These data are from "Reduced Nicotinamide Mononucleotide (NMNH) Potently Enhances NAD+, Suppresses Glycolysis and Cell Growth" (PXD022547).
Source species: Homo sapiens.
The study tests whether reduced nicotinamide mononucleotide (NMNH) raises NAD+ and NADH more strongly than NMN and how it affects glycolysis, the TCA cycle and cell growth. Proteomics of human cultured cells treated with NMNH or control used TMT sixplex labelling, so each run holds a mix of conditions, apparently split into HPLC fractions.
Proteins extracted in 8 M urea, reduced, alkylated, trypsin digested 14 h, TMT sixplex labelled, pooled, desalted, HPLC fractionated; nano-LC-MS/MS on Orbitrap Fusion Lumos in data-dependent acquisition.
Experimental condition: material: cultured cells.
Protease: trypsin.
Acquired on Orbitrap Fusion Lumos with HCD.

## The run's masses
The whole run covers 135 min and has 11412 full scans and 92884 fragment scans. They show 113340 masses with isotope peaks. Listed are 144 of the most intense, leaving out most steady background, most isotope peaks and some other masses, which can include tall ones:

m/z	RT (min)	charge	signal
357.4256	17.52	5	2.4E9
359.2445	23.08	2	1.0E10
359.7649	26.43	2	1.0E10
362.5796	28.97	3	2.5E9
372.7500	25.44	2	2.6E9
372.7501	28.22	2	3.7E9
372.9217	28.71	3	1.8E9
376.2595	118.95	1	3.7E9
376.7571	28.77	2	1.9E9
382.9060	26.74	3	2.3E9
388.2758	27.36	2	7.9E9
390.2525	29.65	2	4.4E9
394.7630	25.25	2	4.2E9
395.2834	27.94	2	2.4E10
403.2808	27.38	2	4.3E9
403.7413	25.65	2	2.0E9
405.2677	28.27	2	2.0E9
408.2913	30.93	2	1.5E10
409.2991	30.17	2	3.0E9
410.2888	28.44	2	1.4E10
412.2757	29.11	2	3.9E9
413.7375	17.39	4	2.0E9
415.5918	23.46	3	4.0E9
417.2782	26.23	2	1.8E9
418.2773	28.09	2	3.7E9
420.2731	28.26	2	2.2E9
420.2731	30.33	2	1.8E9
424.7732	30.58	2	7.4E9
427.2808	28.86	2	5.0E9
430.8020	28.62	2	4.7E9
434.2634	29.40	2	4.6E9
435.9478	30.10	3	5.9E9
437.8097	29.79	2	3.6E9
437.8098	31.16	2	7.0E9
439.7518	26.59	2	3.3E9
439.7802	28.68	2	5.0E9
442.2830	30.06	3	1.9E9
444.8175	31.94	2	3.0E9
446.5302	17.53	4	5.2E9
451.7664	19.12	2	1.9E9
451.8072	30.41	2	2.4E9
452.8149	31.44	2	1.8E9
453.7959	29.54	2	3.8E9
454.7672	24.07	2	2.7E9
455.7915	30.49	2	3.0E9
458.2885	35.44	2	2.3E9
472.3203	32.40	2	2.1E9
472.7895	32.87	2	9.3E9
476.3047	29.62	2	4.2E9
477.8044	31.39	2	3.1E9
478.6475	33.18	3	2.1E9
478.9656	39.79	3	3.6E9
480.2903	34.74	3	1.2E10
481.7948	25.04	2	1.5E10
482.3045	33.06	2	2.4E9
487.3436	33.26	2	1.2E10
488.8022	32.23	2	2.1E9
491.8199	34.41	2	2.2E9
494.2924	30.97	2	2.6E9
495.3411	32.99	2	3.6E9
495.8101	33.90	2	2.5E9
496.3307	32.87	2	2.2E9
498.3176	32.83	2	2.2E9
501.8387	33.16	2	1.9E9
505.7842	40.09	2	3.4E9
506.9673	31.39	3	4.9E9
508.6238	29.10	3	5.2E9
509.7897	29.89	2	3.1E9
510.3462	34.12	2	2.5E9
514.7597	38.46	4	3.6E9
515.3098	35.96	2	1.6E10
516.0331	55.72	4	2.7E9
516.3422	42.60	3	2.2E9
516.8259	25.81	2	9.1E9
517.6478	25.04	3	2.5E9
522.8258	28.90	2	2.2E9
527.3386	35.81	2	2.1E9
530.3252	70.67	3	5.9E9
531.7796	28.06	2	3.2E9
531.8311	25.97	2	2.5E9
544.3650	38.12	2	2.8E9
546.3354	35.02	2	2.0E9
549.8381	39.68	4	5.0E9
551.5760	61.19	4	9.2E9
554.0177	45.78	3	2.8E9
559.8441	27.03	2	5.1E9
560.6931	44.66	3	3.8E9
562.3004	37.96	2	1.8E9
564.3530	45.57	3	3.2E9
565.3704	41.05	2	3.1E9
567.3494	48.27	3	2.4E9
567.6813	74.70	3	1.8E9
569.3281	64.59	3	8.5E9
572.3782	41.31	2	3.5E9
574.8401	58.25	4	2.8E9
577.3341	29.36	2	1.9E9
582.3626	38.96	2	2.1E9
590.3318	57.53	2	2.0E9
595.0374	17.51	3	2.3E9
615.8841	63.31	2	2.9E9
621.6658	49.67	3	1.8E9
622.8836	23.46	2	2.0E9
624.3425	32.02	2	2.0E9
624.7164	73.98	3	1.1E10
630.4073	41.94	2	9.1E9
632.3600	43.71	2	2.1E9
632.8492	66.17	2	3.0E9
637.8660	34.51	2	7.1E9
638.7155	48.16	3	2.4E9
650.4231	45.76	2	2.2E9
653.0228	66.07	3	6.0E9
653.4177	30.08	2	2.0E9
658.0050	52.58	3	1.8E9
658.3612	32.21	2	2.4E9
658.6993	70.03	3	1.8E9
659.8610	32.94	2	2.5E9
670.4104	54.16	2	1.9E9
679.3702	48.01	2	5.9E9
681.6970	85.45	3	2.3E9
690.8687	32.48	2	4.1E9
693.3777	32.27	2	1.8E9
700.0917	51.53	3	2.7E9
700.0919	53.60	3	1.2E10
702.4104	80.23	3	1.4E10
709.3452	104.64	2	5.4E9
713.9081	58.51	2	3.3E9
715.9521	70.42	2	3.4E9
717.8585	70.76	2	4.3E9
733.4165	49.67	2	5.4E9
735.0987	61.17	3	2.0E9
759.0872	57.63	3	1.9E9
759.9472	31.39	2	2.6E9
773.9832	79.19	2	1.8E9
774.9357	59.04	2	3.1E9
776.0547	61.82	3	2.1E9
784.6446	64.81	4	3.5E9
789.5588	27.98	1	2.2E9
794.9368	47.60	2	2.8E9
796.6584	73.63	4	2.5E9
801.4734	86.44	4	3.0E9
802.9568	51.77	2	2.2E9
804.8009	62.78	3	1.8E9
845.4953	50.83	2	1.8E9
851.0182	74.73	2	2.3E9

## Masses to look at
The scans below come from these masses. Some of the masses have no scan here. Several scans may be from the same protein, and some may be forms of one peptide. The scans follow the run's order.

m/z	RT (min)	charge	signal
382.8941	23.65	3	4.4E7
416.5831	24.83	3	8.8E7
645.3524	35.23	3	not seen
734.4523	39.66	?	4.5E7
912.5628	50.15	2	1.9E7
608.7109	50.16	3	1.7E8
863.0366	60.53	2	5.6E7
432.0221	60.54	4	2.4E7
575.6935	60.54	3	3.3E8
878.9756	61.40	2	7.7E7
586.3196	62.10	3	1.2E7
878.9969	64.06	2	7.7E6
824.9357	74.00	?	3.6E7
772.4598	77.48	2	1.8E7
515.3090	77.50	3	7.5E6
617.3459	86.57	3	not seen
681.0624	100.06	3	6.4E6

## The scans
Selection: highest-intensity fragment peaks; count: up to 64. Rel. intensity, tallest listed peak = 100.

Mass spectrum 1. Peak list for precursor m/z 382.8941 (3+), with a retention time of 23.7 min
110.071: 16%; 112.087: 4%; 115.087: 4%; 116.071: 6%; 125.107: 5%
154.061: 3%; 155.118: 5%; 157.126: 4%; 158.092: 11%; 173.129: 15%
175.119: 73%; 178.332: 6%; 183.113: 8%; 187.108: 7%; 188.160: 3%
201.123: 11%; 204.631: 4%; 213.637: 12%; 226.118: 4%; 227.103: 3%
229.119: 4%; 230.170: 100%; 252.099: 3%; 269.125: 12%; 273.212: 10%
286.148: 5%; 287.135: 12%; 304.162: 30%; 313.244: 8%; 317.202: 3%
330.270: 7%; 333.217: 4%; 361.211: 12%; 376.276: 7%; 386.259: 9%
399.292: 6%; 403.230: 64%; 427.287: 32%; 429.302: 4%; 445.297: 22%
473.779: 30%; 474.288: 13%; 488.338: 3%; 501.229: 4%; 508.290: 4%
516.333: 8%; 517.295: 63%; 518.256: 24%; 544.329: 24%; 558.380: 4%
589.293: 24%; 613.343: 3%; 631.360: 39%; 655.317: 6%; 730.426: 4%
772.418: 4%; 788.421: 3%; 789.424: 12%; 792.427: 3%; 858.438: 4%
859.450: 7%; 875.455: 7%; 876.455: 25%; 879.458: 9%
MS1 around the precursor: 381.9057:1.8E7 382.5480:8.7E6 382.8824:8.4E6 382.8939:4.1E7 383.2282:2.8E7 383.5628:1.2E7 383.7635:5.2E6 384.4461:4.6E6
Peptide candidates:
  LSK[+229.1629]ADVER - firm
Labelled peaks: Imm-R-17 = 112.09, y(1)-17 = 158.09, a(2) = 173.13, y(1) = 175.12, b(2)-18 = 183.11, b(2) = 201.12, int(VE) = 229.12, whole tag = 230.17, y(2)-18 = 286.15, y(2)-17 = 287.14, y(2) = 304.16, y(3) = 403.23, int(SK[+229.1629]-18) = 427.29, int(K[+229.1629]A) = 429.30, int(SK[+229.1629]) = 445.30, y(6)^2 = 473.78, y(4)-17 = 501.23, y(7)-18^2 = 508.29, int(SK[+229.1629]A) = 516.33, y(7)^2 = 517.30, y(4) = 518.26, int(K[+229.1629]AD) = 544.33, b(3) = 558.38, y(5) = 589.29, int(SK[+229.1629]AD) = 631.36

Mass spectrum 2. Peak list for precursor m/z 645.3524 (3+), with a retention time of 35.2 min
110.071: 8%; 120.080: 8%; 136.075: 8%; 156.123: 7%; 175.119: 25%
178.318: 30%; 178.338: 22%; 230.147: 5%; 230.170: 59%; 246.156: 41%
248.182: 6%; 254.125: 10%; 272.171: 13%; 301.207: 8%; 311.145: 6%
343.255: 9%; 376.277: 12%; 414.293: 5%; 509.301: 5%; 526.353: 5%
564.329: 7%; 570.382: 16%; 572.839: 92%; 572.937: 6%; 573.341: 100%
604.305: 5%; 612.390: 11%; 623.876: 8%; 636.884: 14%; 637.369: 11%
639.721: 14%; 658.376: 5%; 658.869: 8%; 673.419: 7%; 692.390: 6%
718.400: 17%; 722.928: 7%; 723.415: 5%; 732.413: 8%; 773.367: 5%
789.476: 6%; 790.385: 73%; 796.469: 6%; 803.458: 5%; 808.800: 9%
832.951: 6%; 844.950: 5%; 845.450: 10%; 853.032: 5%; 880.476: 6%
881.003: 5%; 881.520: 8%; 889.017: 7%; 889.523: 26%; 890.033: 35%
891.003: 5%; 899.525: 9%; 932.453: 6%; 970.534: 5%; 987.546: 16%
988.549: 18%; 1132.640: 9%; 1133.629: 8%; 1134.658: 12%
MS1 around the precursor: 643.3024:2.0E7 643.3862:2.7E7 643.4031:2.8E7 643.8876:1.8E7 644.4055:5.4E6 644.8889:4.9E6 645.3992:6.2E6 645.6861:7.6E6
Peptide candidates:
  NRGYLADPAK[+229.1629]FPEAR - tentative
Labelled peaks: Imm-F = 120.08, Imm-Y = 136.08, y(1) = 175.12, whole tag = 230.17, y(2) = 246.16, b(2)-17 = 254.13, b(3)-17 = 311.15, int(PAK[+229.1629]) = 526.35, y(8)-17^2 = 564.33, y(8)^2 = 572.84, y(8)^2 13C = 573.34, b(10)^2 = 658.38, b(7)-17 = 773.37, b(7) = 790.39, b(13)^2 = 844.95, b(13)^2 13C = 845.45, b(14)^2 = 880.48, int(PAK[+229.1629]FPE) = 899.53

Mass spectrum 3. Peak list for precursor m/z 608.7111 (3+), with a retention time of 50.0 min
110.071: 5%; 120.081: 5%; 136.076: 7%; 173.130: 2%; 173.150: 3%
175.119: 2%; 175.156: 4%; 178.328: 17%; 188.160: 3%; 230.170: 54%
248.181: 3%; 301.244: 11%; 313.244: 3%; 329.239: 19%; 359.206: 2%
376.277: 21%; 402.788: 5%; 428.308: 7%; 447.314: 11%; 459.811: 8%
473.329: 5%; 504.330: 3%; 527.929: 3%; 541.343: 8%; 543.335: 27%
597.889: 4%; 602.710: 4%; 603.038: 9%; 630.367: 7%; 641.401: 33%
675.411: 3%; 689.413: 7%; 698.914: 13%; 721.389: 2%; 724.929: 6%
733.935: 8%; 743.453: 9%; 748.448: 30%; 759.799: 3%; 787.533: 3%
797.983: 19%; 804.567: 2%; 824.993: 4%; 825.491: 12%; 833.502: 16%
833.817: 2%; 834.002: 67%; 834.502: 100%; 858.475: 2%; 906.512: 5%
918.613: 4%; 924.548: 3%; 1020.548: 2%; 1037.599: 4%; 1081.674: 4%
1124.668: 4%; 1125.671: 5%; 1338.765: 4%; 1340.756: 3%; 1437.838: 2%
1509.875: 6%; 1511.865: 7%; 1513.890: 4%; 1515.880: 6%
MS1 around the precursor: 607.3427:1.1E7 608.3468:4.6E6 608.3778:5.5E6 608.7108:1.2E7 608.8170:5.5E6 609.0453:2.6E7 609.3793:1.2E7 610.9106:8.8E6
Peptide candidates:
  [+229.1629]-VVDSLYNK[+229.1629]AK[+229.1629] - firm
Labelled peaks: Imm-Y = 136.08, whole tag = 230.17, a(1) = 301.24, b(1) = 329.24, y(1) = 376.28, y(3)^2 = 402.79, b(2) = 428.31, y(2) = 447.31, y(4)^2 = 459.81, y(5)^2 = 541.34, b(3) = 543.34, y(6)^2 = 597.89, precursor-18^3 = 602.71, precursor-17^3 = 603.04, b(4) = 630.37, y(7)^2 = 641.40, b(8)^2 = 689.41, y(8)^2 = 698.91, b(9)^2 = 724.93, b(5) = 743.45, y(9)^2 = 748.45, y(3) = 804.57, b(6) = 906.51, y(4) = 918.61, b(7) = 1020.55, y(5) = 1081.67

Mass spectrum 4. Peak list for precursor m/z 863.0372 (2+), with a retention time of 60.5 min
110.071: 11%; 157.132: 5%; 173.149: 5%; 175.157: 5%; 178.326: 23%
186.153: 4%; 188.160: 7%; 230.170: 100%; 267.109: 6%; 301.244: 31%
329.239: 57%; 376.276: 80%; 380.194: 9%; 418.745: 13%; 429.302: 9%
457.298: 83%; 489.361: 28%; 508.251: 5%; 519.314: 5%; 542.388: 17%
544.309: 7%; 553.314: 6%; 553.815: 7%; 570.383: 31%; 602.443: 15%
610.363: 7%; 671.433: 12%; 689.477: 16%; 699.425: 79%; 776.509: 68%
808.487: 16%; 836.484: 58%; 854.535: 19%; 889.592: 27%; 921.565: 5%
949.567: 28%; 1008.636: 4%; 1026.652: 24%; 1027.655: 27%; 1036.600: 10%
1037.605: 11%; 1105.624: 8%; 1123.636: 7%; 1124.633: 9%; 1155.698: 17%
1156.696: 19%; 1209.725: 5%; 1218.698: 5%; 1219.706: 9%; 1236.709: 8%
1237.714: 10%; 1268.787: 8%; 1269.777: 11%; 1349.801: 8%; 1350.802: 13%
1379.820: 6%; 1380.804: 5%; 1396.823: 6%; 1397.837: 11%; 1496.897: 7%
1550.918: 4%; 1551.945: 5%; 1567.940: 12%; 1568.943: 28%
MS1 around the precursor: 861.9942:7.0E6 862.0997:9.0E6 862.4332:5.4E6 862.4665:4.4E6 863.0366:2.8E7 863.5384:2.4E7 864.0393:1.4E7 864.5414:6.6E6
Peptide candidates:
  [+229.1629]-VQIEHISSLIK[+229.1629] - firm
Labelled peaks: Imm-H = 110.07, whole tag = 230.17, int(EH) = 267.11, a(1) = 301.24, b(1) = 329.24, y(1) = 376.28, int(IEH) = 380.19, b(5)^2 = 418.75, a(2) = 429.30, b(2) = 457.30, y(2) = 489.36, int(QIEH) = 508.25, a(3) = 542.39, b(8)-18^2 = 553.31, b(8)-18^2 13C = 553.82, b(3) = 570.38, y(3) = 602.44, a(4) = 671.43, y(4) = 689.48, b(4) = 699.43, y(5) = 776.51, a(5) = 808.49, b(5) = 836.48, y(6) = 889.59, b(6) = 949.57, y(7)-18 = 1008.64, y(7) = 1026.65, y(7) 13C = 1027.66, b(7) = 1036.60, b(7) 13C = 1037.61, b(8)-18 = 1105.62, b(8) = 1123.64, b(8) 13C = 1124.63, y(8) = 1155.70, y(8) 13C = 1156.70, b(9)-18 = 1218.70, b(9) = 1236.71, b(9) 13C = 1237.71, y(9) = 1268.79, b(10) = 1349.80, b(10) 13C = 1350.80, y(10)-17 = 1379.82

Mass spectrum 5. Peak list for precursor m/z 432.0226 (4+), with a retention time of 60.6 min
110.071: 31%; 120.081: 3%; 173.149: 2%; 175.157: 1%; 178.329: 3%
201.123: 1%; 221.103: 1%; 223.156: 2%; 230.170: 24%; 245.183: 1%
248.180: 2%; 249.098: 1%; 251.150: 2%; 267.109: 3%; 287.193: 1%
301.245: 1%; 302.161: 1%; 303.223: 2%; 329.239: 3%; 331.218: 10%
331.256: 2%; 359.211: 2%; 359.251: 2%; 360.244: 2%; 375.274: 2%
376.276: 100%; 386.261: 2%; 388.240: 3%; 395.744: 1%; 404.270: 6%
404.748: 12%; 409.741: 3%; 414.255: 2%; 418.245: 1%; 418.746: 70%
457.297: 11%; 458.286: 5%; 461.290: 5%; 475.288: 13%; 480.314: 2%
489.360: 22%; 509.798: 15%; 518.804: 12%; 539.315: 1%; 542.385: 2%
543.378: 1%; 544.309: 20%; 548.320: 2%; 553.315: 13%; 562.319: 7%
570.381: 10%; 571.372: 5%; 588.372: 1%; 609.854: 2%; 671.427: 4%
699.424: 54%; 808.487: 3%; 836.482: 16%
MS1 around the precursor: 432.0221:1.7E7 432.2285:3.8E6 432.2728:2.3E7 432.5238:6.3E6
The same neutral mass as scan 4, in a different charge state and at about the same time. The peaks in common include that scan's b(1), b(2), b(3), b(4), b(5), b(5)^2, y(1) and y(2).
Peptide candidates:
  [+229.1629]-VQIEHISSLIK[+229.1629] - firm
Labelled peaks: Imm-H = 110.07, int(IS) = 201.12, int(HI-28) = 223.16, whole tag = 230.17, y(2)^2 = 245.18, int(EH-18) = 249.10, int(HI) = 251.15, int(EH) = 267.11, a(1) = 301.25, b(1) = 329.24, y(1)-17 = 359.25, y(1) = 376.28, b(5)-18^2 = 409.74, b(5)^2 = 418.75, b(2) = 457.30, b(6)^2 = 475.29, y(2) = 489.36, b(7)-18^2 = 509.80, b(7)^2 = 518.80, a(3) = 542.39, b(8)-18^2 = 553.32, b(8)^2 = 562.32, b(3) = 570.38, b(9)-18^2 = 609.85, a(4) = 671.43, b(4) = 699.42, a(5) = 808.49, b(5) = 836.48

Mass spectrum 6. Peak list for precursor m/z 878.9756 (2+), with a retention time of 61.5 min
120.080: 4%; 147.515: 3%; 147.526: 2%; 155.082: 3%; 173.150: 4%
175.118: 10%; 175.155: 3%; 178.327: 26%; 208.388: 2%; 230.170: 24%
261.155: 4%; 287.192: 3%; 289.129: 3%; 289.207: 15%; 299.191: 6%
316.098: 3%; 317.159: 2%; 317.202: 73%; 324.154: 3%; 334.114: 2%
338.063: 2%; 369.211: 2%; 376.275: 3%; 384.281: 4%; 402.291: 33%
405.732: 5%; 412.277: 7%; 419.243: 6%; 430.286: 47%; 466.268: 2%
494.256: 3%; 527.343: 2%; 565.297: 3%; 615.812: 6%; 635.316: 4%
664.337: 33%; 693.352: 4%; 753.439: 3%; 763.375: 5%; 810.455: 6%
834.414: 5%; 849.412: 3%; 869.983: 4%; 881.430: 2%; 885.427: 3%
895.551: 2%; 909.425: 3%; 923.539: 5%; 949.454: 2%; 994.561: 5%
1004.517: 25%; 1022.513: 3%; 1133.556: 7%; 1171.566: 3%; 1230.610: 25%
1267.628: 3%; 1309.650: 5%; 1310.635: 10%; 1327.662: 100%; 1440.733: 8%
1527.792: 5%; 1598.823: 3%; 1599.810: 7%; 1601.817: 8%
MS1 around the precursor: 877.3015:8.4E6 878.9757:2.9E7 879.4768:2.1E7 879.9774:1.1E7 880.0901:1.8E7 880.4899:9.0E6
Peptide candidates:
  [+229.1629]-SIPPEGLAQSELMR - firm
Labelled peaks: y(1) = 175.12, whole tag = 230.17, y(2)-17 = 289.13, a(1) = 289.21, b(1) = 317.20, int(PPE) = 324.15, a(2) = 402.29, b(2)-18 = 412.28, y(3) = 419.24, b(2) = 430.29, int(PPEGL) = 494.26, b(3) = 527.34, int(PPEGLA) = 565.30, y(11)^2 = 615.81, y(5) = 635.32, y(12)^2 = 664.34, b(5) = 753.44, y(6) = 763.38, b(6) = 810.46, y(7) = 834.41, b(7) = 923.54, y(9) = 1004.52, y(10) = 1133.56, y(11) = 1230.61, y(12)-18 = 1309.65, y(12)-17 = 1310.64, y(12) = 1327.66

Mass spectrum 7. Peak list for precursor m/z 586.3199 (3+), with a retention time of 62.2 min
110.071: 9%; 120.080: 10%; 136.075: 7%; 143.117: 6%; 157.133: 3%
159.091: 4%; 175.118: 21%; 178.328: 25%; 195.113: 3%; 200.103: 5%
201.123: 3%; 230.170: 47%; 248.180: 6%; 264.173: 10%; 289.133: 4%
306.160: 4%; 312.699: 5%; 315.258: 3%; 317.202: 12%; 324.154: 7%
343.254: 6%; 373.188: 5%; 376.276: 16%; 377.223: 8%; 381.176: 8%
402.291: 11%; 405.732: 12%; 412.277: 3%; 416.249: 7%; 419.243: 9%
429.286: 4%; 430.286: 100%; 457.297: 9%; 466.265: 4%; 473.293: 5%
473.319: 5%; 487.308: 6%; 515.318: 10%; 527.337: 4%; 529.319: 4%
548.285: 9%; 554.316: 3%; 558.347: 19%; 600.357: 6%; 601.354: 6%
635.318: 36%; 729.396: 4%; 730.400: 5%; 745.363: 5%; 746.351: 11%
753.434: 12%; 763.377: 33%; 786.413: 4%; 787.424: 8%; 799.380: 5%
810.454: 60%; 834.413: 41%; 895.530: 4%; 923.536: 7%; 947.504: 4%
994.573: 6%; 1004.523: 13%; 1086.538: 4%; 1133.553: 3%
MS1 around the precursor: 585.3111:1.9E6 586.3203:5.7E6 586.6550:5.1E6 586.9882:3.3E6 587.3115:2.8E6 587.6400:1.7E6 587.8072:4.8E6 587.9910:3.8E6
The same neutral mass as scan 6, in a different charge state. Shared peaks include scan 6's b(7), y(1), y(3), y(5), y(6), y(7), y(9) and y(10).
Peptide candidates:
  [+229.1629]-SIPPEGLAQSELMR - firm
Labelled peaks: y(1) = 175.12, int(PP) = 195.11, int(AQ) = 200.10, whole tag = 230.17, y(2)-17 = 289.13, y(2) = 306.16, b(1) = 317.20, int(PPE) = 324.15, y(6)-18^2 = 373.19, int(PPEG) = 381.18, a(2) = 402.29, b(2)-18 = 412.28, y(3) = 419.24, b(2) = 430.29, b(3) = 527.34, y(4) = 548.29, y(5) = 635.32, y(6)-18 = 745.36, y(6)-17 = 746.35, b(5) = 753.43, y(6) = 763.38, b(6) = 810.45, y(7) = 834.41, b(7) = 923.54, y(8) = 947.50, b(8) = 994.57, y(9) = 1004.52, y(10) = 1133.55

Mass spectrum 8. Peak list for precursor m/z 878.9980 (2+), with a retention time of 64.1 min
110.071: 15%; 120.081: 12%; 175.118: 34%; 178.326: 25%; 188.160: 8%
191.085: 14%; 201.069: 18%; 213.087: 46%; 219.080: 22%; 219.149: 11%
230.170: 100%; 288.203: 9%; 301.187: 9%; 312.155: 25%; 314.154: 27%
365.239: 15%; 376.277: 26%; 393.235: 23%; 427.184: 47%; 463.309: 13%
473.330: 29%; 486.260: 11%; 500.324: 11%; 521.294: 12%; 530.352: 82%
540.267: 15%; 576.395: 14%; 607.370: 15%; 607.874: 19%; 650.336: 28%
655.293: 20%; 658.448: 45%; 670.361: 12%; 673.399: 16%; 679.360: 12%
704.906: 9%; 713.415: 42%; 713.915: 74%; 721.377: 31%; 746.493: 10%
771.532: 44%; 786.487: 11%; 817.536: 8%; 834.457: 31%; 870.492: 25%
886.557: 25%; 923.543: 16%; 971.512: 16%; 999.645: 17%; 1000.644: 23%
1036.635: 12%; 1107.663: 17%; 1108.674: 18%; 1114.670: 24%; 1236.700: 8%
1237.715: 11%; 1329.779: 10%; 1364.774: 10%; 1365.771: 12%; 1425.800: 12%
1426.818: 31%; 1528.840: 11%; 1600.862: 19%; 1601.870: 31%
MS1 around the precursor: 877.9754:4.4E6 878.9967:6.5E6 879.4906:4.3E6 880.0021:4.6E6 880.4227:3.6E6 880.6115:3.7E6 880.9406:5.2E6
Peptide candidates:
  [+229.1629]-YQEALHLGSQLLR - firm
Labelled peaks: Imm-H = 110.07, y(1) = 175.12, whole tag = 230.17, y(2) = 288.20, a(1) = 365.24, b(1) = 393.24, b(6)^2 = 486.26, b(2) = 521.29, b(3) = 650.34, y(6) = 673.40, b(4) = 721.38, y(7) = 786.49, b(5) = 834.46, precursor-17^2 = 870.49, y(8) = 923.54, b(6) = 971.51, y(9) = 1036.64, y(10) = 1107.66, y(10) 13C = 1108.67, y(11) = 1236.70, y(12) = 1364.77, y(12) 13C = 1365.77

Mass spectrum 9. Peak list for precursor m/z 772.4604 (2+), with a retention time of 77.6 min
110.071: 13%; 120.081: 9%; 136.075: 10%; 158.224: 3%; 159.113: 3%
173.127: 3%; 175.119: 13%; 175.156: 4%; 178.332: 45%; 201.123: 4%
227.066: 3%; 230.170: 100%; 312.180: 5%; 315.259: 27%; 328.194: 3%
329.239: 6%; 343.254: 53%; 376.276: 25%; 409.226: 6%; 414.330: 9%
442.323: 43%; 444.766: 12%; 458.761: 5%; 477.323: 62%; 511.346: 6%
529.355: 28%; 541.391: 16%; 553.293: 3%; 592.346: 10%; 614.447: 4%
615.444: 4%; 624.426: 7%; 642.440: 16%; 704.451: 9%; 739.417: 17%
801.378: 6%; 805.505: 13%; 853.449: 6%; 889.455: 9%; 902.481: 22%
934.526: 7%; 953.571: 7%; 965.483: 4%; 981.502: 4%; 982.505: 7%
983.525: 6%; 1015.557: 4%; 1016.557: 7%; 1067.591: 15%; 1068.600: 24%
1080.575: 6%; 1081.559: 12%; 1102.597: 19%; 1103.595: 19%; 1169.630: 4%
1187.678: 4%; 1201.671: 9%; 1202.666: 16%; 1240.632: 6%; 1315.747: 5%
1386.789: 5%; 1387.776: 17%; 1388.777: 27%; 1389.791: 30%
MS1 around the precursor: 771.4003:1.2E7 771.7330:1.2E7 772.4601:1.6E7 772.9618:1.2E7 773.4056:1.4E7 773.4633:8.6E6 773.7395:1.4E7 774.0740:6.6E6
Peptide candidates:
  [+229.1629]-LVSLYFDTK[+229.1629] - firm
Labelled peaks: Imm-F = 120.08, Imm-Y = 136.08, int(SL-28) = 173.13, int(SL) = 201.12, whole tag = 230.17, a(1) = 315.26, b(1) = 343.25, y(1) = 376.28, a(2) = 414.33, b(2) = 442.32, y(2) = 477.32, b(3)-18 = 511.35, b(3) = 529.36, y(3) = 592.35, a(4) = 614.45, b(4)-18 = 624.43, b(4) = 642.44, y(4) = 739.42, b(5) = 805.51, y(5) = 902.48, y(6) = 1015.56, b(7) = 1067.59, y(7) = 1102.60, y(7) 13C = 1103.60, y(8) = 1201.67

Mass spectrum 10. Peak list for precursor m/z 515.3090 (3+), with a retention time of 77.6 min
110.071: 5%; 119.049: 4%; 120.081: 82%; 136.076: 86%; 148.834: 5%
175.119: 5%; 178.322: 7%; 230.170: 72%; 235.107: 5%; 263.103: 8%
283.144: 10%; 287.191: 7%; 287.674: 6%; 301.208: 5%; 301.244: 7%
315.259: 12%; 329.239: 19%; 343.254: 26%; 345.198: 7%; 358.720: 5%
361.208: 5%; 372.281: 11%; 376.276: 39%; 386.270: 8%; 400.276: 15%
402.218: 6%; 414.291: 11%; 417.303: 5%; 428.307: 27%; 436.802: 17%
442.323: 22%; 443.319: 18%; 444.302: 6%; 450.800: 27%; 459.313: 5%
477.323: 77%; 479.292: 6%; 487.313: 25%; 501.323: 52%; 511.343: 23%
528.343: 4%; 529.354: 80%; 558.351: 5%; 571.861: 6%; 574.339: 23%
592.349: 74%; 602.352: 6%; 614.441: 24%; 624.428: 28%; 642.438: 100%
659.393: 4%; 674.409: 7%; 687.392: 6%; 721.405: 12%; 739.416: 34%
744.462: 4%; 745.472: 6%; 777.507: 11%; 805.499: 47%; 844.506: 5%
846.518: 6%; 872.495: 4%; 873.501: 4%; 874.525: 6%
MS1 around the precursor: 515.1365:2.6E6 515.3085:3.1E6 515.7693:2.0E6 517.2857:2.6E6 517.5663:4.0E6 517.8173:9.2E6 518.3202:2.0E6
The same neutral mass as scan 9, at another charge and at about the same time. The peaks in common include scan 9's b(2), b(3), b(4), b(5), y(1), y(2), y(3) and y(4).
Peptide candidates:
  [+229.1629]-LVSLYFDTK[+229.1629] - firm
Labelled peaks: Imm-F = 120.08, Imm-Y = 136.08, whole tag = 230.17, int(FD-28) = 235.11, int(FD) = 263.10, y(3)-18^2 = 287.67, a(1) = 315.26, b(1) = 343.25, y(4)-18^2 = 361.21, y(1) = 376.28, b(2) = 442.32, y(2)-18 = 459.31, y(2) = 477.32, b(3)-18 = 511.34, b(3) = 529.35, y(3)-18 = 574.34, y(3) = 592.35, a(4) = 614.44, b(4)-18 = 624.43, b(4) = 642.44, y(4)-18 = 721.41, y(4) = 739.42, a(5) = 777.51, b(5) = 805.50

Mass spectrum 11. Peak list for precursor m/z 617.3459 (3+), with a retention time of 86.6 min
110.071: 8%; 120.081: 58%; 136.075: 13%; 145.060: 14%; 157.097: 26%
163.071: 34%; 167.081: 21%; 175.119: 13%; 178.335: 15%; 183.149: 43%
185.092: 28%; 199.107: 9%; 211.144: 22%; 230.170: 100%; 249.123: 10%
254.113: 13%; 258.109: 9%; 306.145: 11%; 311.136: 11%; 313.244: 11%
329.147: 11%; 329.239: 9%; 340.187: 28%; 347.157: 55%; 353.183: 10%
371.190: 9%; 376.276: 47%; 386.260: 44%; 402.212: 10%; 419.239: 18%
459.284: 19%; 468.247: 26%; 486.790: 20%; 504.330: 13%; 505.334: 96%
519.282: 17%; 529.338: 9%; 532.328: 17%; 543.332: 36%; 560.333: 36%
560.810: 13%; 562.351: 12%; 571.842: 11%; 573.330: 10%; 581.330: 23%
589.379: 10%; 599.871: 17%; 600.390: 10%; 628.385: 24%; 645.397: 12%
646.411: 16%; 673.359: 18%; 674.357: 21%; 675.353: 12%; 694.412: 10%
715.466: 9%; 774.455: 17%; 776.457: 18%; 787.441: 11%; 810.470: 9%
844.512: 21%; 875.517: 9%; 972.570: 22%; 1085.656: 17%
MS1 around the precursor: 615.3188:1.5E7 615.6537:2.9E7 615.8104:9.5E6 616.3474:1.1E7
Peptide candidates:
  FK[+229.1629]PIEQLLGFTPSSG - firm
Labelled peaks: Imm-F = 120.08, y(2)-18 = 145.06, y(2) = 163.07, whole tag = 230.17, int(GFT) = 306.15, y(4)-18 = 329.15, int(PIE) = 340.19, y(4) = 347.16, int(IEQ-18) = 353.18, int(IEQ) = 371.19, int(PIEQ) = 468.25, b(6)^2 = 486.79, b(2) = 505.33, b(7)^2 = 543.33, int(PIEQL) = 581.33, b(8)^2 = 599.87, b(9)^2 = 628.39, int(PIEQLL) = 694.41, b(4) = 715.47, b(5) = 844.51, b(6) = 972.57, b(7) = 1085.66

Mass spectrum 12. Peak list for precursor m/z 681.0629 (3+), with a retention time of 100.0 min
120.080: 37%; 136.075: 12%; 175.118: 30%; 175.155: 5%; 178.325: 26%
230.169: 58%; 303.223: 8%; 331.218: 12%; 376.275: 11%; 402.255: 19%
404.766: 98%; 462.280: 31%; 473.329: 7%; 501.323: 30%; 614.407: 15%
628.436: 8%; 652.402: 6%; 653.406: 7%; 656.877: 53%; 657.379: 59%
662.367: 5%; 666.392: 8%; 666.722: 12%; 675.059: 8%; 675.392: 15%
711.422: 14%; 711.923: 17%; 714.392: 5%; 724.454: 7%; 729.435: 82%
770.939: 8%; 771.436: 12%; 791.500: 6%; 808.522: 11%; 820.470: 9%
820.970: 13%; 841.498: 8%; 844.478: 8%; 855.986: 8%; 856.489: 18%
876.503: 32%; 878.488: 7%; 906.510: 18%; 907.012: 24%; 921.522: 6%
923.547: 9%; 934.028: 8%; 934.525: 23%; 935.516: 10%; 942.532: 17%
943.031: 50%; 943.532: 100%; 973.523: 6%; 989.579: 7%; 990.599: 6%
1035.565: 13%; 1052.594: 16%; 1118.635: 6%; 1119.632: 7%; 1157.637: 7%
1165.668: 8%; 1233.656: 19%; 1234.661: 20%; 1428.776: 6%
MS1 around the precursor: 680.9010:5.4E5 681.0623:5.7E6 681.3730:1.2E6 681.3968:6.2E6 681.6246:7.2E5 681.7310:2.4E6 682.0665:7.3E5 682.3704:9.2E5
Peptide candidates:
  [+229.1629]-TAVLDFIEDYLK[+229.1629]R - firm
Labelled peaks: Imm-F = 120.08, Imm-Y = 136.08, y(1) = 175.12, whole tag = 230.17, a(1) = 303.22, b(1) = 331.22, b(2) = 402.26, y(4)^2 = 404.77, y(5)^2 = 462.28, a(3) = 473.33, b(3) = 501.32, b(4) = 614.41, y(3)-17 = 628.44, y(8)^2 = 656.88, y(8)^2 13C = 657.38, precursor-18^3 = 675.06, precursor-17^3 = 675.39, b(5)-18 = 711.42, y(9)^2 = 714.39, b(5) = 729.44, y(10)^2 = 770.94, y(10)^2 13C = 771.44, y(4)-17 = 791.50, y(4) = 808.52, y(11)^2 = 820.47, y(11)^2 13C = 820.97, y(12)^2 = 855.99, b(6) = 876.50, y(5) = 923.55, b(12)^2 = 934.03, b(7) = 989.58, y(6)-17 = 1035.57, y(6) = 1052.59, b(8) = 1118.64, b(8) 13C = 1119.63, y(7) = 1165.67, b(9) = 1233.66, b(9) 13C = 1234.66

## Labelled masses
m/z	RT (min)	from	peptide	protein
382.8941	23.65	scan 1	LSK[+229.1629]ADVER	PSMD11
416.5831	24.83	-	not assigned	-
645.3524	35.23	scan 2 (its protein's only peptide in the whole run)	NRGYLADPAK[+229.1629]FPEAR (uncertain)	MRPL15, if the peptide is right (rests on one peptide)
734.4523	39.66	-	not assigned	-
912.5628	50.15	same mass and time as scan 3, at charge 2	[+229.1629]-VVDSLYNK[+229.1629]AK[+229.1629]	PSMD11
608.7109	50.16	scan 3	[+229.1629]-VVDSLYNK[+229.1629]AK[+229.1629]	PSMD11
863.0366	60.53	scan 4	[+229.1629]-VQIEHISSLIK[+229.1629]	PSMD11
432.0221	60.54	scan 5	[+229.1629]-VQIEHISSLIK[+229.1629]	PSMD11
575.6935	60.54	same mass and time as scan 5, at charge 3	[+229.1629]-VQIEHISSLIK[+229.1629]	PSMD11
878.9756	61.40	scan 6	[+229.1629]-SIPPEGLAQSELMR	FARSA
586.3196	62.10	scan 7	[+229.1629]-SIPPEGLAQSELMR	FARSA
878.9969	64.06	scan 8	[+229.1629]-YQEALHLGSQLLR	PSMD11
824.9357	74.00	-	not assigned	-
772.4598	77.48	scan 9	[+229.1629]-LVSLYFDTK[+229.1629]	PSMD11
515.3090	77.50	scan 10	[+229.1629]-LVSLYFDTK[+229.1629]	PSMD11
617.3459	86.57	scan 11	FK[+229.1629]PIEQLLGFTPSSG	ANAPC16
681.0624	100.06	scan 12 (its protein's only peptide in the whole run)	[+229.1629]-TAVLDFIEDYLK[+229.1629]R	STX18 (rests on one peptide)

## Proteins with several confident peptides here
- Scans 1, 3, 4, 5, 8, 9 and 10: 5 peptides of 26S proteasome non-ATPase regulatory subunit 11 (PSMD11, O00231). These scans cover residues 133-141, 143-155, 345-363 and 410-419 of its 422 residues.